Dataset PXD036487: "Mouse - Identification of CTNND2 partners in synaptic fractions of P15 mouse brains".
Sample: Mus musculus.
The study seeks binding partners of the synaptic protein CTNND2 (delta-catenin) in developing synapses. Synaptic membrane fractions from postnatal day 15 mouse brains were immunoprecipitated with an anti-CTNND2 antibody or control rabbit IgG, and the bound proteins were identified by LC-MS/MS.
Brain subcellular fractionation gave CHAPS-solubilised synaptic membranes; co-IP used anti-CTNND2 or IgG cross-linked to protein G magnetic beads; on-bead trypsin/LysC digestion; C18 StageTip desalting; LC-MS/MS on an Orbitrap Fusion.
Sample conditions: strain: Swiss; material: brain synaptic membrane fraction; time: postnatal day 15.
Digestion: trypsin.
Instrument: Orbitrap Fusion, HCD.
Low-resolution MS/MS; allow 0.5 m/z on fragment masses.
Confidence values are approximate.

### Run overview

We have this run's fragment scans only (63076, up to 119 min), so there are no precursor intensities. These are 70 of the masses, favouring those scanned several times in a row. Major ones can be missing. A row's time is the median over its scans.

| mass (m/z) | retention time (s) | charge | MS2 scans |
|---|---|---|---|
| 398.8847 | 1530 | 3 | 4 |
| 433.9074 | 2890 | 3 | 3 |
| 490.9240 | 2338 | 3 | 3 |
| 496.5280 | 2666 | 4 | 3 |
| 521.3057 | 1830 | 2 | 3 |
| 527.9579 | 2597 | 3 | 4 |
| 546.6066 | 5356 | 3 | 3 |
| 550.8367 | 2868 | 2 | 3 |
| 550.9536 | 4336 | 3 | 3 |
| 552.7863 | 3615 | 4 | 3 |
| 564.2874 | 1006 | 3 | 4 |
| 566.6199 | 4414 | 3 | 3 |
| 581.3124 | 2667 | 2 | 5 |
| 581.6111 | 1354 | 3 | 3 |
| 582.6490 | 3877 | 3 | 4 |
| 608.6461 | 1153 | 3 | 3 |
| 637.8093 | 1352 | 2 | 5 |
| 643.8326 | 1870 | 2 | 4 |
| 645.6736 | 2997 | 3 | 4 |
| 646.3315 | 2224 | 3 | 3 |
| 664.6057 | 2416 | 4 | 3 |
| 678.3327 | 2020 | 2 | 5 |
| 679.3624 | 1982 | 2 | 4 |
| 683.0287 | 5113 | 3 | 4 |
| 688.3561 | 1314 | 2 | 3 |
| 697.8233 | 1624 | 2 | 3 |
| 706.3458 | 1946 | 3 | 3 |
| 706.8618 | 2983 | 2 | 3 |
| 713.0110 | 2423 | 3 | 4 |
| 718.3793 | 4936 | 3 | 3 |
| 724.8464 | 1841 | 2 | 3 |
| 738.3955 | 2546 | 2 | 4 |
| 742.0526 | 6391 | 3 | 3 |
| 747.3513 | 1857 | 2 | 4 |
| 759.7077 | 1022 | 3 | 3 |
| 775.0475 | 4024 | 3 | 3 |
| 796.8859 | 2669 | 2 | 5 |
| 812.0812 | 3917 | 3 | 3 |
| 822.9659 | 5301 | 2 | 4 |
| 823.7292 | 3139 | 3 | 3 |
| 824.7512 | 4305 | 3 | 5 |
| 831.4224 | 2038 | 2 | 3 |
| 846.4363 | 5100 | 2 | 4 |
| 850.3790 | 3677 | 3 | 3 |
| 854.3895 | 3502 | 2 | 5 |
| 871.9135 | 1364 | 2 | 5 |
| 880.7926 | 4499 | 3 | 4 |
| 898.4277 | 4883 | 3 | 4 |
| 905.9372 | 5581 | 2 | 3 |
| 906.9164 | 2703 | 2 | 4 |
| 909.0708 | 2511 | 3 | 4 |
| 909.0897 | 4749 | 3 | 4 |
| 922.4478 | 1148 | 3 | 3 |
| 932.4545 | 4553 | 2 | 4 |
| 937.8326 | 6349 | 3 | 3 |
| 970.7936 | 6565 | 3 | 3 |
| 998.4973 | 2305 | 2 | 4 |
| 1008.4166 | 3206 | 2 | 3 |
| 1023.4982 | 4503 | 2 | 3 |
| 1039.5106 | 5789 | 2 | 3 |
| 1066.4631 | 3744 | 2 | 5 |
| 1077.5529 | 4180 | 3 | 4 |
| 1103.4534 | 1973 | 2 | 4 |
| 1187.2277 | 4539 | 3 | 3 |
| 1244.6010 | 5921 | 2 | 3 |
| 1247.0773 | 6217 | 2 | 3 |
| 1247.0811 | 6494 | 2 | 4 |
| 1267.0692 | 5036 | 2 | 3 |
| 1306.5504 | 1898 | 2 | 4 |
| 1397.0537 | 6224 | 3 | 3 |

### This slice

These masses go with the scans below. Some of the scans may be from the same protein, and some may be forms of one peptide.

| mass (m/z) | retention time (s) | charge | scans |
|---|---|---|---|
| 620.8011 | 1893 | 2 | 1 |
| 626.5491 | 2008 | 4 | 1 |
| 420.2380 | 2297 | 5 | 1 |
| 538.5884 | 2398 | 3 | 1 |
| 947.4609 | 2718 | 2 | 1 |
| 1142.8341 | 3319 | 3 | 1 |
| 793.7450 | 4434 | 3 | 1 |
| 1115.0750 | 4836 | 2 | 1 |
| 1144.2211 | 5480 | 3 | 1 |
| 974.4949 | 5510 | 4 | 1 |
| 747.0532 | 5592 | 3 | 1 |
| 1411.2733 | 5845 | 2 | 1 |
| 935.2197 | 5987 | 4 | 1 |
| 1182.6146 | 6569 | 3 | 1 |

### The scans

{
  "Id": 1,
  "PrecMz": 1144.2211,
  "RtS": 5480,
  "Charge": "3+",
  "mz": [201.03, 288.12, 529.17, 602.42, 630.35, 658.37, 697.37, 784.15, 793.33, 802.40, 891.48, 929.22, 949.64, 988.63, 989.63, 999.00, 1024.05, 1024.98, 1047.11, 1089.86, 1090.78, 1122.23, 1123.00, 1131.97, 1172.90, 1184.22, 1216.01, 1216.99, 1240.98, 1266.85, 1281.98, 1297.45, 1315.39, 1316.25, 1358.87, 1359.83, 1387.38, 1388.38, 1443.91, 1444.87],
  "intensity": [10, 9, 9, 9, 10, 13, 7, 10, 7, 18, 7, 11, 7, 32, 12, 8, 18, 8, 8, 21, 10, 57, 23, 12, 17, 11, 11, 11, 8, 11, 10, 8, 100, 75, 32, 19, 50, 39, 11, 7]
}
Peptide call: AEAESGLGSPTSTPVAPEALSSEMSELGARLEEK (prob. 90%)
Marked peaks: 1315.39 (y25^2 or b27^2) | 1122.23 (y21^2) | 1387.38 (y27^2) | 1358.87 (y26^2) | 988.63 (y18^2) | 1024.05 (y19^2) | 802.40 (y7 or b9) | 1172.90 (y22^2) | 658.37 (b7) | 1443.91 (y28^2) | 1216.01 (y23^2) | 1266.85 (y24^2) | 201.03 (b2) | 630.35 (a7) | 697.37 (b8-H2O)

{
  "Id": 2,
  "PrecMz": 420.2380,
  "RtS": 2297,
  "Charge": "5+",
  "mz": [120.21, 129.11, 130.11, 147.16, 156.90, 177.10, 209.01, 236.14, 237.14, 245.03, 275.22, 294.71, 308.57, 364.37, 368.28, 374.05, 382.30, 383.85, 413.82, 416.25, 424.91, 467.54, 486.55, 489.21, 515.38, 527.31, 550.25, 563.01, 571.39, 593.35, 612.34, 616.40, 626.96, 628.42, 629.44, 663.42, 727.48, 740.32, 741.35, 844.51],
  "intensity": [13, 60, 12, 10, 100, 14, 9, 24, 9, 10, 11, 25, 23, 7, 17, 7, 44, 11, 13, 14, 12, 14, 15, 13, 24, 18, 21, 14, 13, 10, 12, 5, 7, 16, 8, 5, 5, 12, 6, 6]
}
Peptide call: unassigned

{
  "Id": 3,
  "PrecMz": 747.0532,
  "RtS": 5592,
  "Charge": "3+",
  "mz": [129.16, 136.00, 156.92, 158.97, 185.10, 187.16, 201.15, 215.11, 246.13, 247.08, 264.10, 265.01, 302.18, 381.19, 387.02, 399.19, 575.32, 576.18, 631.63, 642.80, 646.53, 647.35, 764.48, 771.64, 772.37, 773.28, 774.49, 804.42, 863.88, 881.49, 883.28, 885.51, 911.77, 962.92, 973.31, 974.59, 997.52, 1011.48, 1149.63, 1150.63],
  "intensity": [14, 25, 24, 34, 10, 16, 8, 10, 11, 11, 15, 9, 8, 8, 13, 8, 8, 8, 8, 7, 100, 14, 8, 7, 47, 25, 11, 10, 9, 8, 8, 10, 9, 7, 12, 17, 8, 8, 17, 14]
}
Peptide call: QYWDVELGVTYIPWDKVK (prob. 90%)
Marked peaks: 772.37 (y6) | 158.97 (imm. W) | 136.00 (imm. Y) | 773.28 (y6 13C) | 1149.63 (y9) | 974.59 (y16^2) | 264.10 (a2) | 1150.63 (y9 13C) | 129.16 (y1-H2O) | 387.02 (y6^2) | 973.31 (b8-H2O) | 246.13 (y2) | 885.51 (y7) | 804.42 (b6-NH3) | 881.49 (y15^2) | 576.18 (b4-NH3) | 997.52 (b16^2)

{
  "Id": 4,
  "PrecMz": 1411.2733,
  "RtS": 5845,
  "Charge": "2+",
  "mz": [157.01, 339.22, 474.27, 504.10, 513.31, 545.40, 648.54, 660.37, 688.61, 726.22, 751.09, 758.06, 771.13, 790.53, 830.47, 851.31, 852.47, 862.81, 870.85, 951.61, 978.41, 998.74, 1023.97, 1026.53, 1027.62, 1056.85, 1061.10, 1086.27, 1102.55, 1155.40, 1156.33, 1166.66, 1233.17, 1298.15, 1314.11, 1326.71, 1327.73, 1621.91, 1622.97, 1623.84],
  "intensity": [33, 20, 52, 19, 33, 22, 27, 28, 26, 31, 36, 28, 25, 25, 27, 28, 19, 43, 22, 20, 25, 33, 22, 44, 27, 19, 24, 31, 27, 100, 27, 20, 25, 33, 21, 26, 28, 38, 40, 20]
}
Peptide call: LAQEAPGLAFTTPVVASAAPVATLAPTTR (prob. 90%)
Marked peaks: 1155.40 (y24^2) | 474.27 (y4) | 1026.53 (y10) | 1622.97 (y17 13C) | 1621.91 (y17) | 157.01 (a2 or y1-H2O) | 513.31 (b5) | 851.31 (b9) | 830.47 (y8) | 1027.62 (y10 13C) | 1326.71 (y14) | 545.40 (y5) | 852.47 (b9 13C)

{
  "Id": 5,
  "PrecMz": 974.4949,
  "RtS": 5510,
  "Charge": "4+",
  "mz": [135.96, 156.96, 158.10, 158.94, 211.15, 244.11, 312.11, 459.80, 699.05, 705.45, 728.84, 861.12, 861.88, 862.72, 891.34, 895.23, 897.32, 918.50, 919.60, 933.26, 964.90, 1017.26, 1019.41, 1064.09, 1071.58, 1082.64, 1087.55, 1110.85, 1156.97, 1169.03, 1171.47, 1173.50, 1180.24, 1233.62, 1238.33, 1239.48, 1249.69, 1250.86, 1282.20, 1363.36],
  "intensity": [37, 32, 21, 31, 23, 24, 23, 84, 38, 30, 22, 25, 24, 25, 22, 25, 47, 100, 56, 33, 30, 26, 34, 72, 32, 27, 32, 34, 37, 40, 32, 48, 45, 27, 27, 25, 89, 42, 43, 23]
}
Peptide call: GEGLYADPYGLLHEGRLSLAAAAGDPFAYPGAGGLYKR as its M+1 isotope (prob. 60%)
Marked peaks: 918.50 (y9) | 1249.69 (b12 or b25^2) | 459.80 (y9^2) | 919.60 (y9 13C) | 1180.24 (y34^3) | 699.05 (y13^2) | 135.96 (imm. Y) | 156.96 (y1-H2O) | 158.94 (a2) | 705.45 (b20^3) | 964.90 (b18^2) | 244.11 (b3) | 891.34 (y18^2) | 728.84 (b21^3)

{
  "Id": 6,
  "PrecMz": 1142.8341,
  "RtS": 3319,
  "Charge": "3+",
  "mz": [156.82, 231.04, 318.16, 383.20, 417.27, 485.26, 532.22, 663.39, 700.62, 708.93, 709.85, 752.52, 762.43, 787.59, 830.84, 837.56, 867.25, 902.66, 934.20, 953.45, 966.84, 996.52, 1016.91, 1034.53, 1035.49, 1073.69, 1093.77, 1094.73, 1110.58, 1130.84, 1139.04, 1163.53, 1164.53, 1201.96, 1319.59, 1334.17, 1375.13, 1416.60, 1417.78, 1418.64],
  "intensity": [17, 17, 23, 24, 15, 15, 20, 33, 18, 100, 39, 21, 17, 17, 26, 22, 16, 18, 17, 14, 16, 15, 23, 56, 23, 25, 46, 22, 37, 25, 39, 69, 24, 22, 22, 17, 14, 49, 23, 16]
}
Peptide call: TESGYESSDHVSNGSASLDSPGVEGSGAVMDVGGGK (prob. 90%)
Marked peaks: 708.93 (y16^2) | 1163.53 (y13) | 1034.53 (y12) | 1416.60 (y16) | 663.39 (y7) | 1164.53 (y13 13C) | 318.16 (y4 or b3) | 1035.49 (y12 13C) | 1417.78 (y16 13C) | 1319.59 (y15) | 752.52 (y17^2) | 532.22 (y6) | 762.43 (y8) | 231.04 (b2) | 417.27 (y5) | 953.45 (b19-H2O^2)

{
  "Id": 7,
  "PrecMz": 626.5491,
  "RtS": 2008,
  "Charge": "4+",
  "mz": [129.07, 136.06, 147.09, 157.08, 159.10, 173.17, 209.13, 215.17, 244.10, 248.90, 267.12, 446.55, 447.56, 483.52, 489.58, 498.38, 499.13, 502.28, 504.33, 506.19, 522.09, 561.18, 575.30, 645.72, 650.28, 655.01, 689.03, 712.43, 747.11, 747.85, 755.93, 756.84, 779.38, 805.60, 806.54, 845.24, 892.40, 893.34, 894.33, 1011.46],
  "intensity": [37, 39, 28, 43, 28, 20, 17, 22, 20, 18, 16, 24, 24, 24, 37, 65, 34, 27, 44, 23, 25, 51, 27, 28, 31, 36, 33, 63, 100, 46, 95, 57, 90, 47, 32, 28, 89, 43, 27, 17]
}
Peptide call: HELKNRDVEMGNSVIEENEMK as its M+2 isotope (prob. 99%)
Marked peaks: 779.38 (y6) | 892.40 (y7) | 712.43 (b12^2) | 561.18 (b9^2) | 805.60 (b14^2) | 504.33 (b13^3) | 893.34 (y7 13C) | 129.07 (y1-H2O) | 650.28 (y5) | 147.09 (y1) | 575.30 (b15^3) | 267.12 (b2)

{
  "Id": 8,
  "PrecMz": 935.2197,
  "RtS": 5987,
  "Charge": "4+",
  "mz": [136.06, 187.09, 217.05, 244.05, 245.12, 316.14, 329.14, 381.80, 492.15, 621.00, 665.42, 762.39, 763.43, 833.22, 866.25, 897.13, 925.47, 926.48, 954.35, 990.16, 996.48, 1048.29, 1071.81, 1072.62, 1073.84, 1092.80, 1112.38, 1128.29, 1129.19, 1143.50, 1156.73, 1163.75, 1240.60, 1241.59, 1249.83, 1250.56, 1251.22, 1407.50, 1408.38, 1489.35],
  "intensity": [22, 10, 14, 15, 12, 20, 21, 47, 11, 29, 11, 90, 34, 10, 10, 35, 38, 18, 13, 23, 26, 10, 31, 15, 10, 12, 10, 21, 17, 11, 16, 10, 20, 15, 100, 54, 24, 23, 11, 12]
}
Peptide call: GEGLYADPYGLLHEGRLSLAAAAGDPFAYPGAGGLYK (prob. 90%)
Marked peaks: 1249.83 (b25^2) | 762.39 (y8) | 381.80 (y8^2) | 925.47 (y9) | 763.43 (y8 13C) | 621.00 (y12^2) | 996.48 (y10) | 1407.50 (b28^2) | 136.06 (imm. Y) | 1128.29 (b22^2) | 329.14 (a4) | 1240.60 (y12) | 926.48 (y9 13C) | 244.05 (b3) | 1241.59 (y12 13C) | 1092.80 (b21^2) | 1143.50 (y11) | 665.42 (y7) | 492.15 (a5) | 187.09 (b2) | 1112.38 (y23^2) | 1163.75 (b23^2) | 1048.29 (b20-H2O^2)

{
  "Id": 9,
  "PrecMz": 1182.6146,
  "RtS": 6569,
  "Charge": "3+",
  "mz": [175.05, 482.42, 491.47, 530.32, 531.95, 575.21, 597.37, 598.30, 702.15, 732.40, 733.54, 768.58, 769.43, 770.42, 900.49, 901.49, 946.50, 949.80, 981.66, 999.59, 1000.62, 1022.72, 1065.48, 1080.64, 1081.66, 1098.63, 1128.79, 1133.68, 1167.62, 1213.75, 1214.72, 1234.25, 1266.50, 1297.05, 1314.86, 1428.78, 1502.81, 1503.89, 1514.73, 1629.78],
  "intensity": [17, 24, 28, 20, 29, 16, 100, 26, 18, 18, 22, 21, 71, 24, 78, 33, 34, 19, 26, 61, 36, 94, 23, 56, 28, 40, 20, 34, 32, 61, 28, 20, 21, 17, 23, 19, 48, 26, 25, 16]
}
Peptide call: QLSRPLSQAVSFSTPFGLDSDVDVVMGDPVLLR (prob. 90%)
Marked peaks: 597.37 (y5) | 1022.72 (y19^2) | 900.49 (y8) | 769.43 (y7) | 999.59 (y9) | 1213.75 (y11) | 1080.64 (b10) | 1502.81 (b14) | 1098.63 (y10) | 1000.62 (y9 13C) | 901.49 (y8 13C) | 1167.62 (b11) | 531.95 (b10-H2O^2) | 491.47 (b9^2) | 1214.72 (y11 13C) | 598.30 (y5 13C) | 1503.89 (b14 13C) | 981.66 (b9 or y9-H2O) | 1514.73 (y14) | 770.42 (y7 13C) | 482.42 (y4-H2O or b9-H2O^2) | 1314.86 (b25-H2O^2 or b12) | 175.05 (y1) | 1629.78 (y15)

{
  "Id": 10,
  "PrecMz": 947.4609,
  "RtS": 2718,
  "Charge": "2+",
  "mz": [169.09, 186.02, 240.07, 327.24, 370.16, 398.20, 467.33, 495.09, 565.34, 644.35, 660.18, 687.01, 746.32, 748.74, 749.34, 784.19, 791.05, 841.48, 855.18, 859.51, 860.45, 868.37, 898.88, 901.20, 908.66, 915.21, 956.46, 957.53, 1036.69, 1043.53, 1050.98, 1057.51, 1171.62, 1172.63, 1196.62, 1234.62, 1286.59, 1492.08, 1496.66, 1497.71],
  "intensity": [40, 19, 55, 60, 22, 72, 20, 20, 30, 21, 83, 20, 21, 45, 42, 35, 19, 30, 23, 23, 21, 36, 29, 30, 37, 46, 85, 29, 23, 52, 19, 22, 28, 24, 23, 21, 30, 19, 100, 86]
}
Peptide call: ASPAAPLDGASPAQPSCPTR (prob. 99%)
Marked peaks: 1496.66 (y15) | 1497.71 (y15 13C) | 956.46 (y9) | 660.18 (y6) | 398.20 (b5) | 327.24 (b4) | 1043.53 (y10) | 748.74 (y15^2) | 868.37 (y18^2) | 784.19 (y16^2) | 1286.59 (y13) | 841.48 (y8-H2O) | 957.53 (y9 13C) | 1171.62 (y12) | 1172.63 (y12 13C) | 859.51 (y8 or y18-H2O^2) | 370.16 (a5) | 1234.62 (b14) | 495.09 (b6) | 467.33 (a6)

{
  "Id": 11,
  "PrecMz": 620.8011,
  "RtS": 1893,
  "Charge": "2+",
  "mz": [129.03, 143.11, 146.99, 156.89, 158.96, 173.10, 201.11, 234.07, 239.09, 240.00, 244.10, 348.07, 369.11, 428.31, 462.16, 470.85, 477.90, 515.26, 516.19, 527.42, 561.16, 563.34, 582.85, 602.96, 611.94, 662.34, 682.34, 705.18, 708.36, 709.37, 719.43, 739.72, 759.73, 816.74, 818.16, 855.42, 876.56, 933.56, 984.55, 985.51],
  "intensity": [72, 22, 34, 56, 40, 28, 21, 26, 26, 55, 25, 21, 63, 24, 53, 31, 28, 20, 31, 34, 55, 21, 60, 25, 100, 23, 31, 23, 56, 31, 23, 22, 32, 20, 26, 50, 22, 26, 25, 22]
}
Peptide call: QQEFFVNNSK (prob. 99%)
Marked peaks: 611.94 (prec-H2O^2) | 129.03 (y1-H2O) | 369.11 (b3-NH3) | 708.36 (y6) | 240.00 (b2-NH3) | 561.16 (y5) | 462.16 (y4) | 855.42 (y7) | 146.99 (y1) | 516.19 (b4-NH3) | 709.37 (y6 13C) | 234.07 (y2) | 239.09 (b2-H2O) | 984.55 (y8) | 428.31 (y7^2) | 662.34 (b5-H2O) | 348.07 (y3) | 515.26 (b4-H2O)

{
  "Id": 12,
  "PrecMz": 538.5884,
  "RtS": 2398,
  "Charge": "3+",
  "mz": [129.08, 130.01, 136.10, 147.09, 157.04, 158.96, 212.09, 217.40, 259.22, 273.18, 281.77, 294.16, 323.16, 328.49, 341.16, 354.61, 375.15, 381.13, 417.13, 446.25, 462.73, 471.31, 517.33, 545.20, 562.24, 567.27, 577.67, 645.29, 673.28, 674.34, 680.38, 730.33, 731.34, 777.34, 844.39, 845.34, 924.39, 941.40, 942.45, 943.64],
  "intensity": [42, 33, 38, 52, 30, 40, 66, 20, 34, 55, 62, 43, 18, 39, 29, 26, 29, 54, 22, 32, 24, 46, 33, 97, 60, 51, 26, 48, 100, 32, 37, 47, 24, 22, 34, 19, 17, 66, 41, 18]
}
Peptide call: MREQQPNYWSFK (prob. 99%)
Marked peaks: 673.28 (b5) | 545.20 (b4) | 941.40 (y7) | 273.18 (b4^2) | 381.13 (y3) | 147.09 (y1) | 567.27 (y4) | 730.33 (y5) | 471.31 (y7^2) | 294.16 (y2) | 129.08 (y1-H2O) | 942.45 (y7 13C) | 158.96 (imm. W) | 136.10 (imm. Y) | 844.39 (y6) | 674.34 (b5 13C) | 731.34 (y5 13C) | 417.13 (b3) | 845.34 (y6 13C) | 924.39 (y7-NH3)

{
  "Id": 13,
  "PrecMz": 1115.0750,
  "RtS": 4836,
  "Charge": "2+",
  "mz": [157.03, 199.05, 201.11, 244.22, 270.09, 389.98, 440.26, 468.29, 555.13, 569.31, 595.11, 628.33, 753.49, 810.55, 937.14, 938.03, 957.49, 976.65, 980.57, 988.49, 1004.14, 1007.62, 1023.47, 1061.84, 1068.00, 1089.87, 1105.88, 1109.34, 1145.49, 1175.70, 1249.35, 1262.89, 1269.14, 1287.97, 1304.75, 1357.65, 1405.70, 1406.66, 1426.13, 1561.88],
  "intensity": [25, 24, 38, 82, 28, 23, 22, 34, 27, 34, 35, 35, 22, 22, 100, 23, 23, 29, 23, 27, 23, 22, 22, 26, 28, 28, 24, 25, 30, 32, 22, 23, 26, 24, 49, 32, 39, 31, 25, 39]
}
Peptide call: VGLSPDVGVTEAFNTNPSSLPK (prob. 99%)
Marked peaks: 937.14 (y18^2) | 244.22 (y2) | 1304.75 (y12) | 1405.70 (y13) | 1561.88 (y15) | 628.33 (y6) | 569.31 (b6) | 1175.70 (y11) | 1406.66 (y13 13C) | 270.09 (b3) | 157.03 (b2) | 1105.88 (prec-H2O^2) | 980.57 (y19^2) | 957.49 (y9)

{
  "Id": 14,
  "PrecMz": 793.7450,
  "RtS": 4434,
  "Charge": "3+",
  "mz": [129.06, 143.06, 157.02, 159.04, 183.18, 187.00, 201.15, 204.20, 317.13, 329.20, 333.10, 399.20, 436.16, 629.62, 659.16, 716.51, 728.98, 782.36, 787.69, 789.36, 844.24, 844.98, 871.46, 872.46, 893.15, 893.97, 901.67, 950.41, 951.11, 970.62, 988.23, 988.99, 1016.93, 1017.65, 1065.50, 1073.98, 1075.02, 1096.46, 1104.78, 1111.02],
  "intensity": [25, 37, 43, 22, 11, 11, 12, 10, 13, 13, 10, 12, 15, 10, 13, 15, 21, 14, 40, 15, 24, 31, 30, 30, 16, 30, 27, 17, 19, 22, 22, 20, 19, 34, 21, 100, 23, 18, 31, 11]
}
Peptide call: ASSTCQLTFENVKVPETNILGK (prob. 90%)
Marked peaks: 787.69 (prec-H2O^3) | 844.98 (y15^2) | 871.46 (y8) | 901.67 (y16^2) | 129.06 (y1-H2O) | 159.04 (b2) | 970.62 (y9) | 1016.93 (y18^2) | 436.16 (y8^2) | 329.20 (b4-H2O) | 317.13 (y3) | 187.00 (y2-NH3) | 1111.02 (y20^2) | 204.20 (y2)

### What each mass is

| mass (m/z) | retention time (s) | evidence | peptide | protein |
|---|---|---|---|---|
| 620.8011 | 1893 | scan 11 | QQEFFVNNSK | Daam1 |
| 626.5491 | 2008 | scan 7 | HELKNRDVEMGNSVIEENEMK as its M+2 isotope | Slc1a3 |
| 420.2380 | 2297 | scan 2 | unknown | - |
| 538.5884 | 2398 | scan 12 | MREQQPNYWSFK | a variant or close relative of Srcin1 |
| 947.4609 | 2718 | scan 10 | ASPAAPLDGASPAQPSCPTR | a variant or close relative of Camsap3 |
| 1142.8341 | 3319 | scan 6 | TESGYESSDHVSNGSASLDSPGVEGSGAVMDVGGGK | Usp53 |
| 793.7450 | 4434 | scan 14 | ASSTCQLTFENVKVPETNILGK | Acadsb |
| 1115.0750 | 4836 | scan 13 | VGLSPDVGVTEAFNTNPSSLPK | Usp53 |
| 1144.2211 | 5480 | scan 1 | AEAESGLGSPTSTPVAPEALSSEMSELGARLEEK | Camsap3 |
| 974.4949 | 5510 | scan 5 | GEGLYADPYGLLHEGRLSLAAAAGDPFAYPGAGGLYKR as its M+1 isotope (uncertain) | a variant or close relative of Srcin1, if the peptide is right |
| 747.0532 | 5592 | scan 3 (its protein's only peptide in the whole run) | QYWDVELGVTYIPWDKVK | Scaf4 (rests on one peptide) |
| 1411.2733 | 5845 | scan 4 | LAQEAPGLAFTTPVVASAAPVATLAPTTR | Camsap3 |
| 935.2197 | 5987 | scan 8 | GEGLYADPYGLLHEGRLSLAAAAGDPFAYPGAGGLYK | a variant or close relative of Srcin1 |
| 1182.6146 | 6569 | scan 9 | QLSRPLSQAVSFSTPFGLDSDVDVVMGDPVLLR | Camsap3 |

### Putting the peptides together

- Scans 1, 4, 9 and 10: 4 peptides of Calmodulin-regulated spectrin-associated protein 3 (Camsap3, Q80VC9) or of its close relatives.
- Scans 6 and 13: 2 peptides of Ubiquitin carboxyl-terminal hydrolase 53 (Usp53, P15975). These scans cover residues 683-718 and 937-958 of its 1069 residues.
- Scans 8 and 12: 2 peptides of SRC kinase signaling inhibitor 1 (Srcin1, Q9QWI6) or of its close relatives. Scan 5 may belong here too.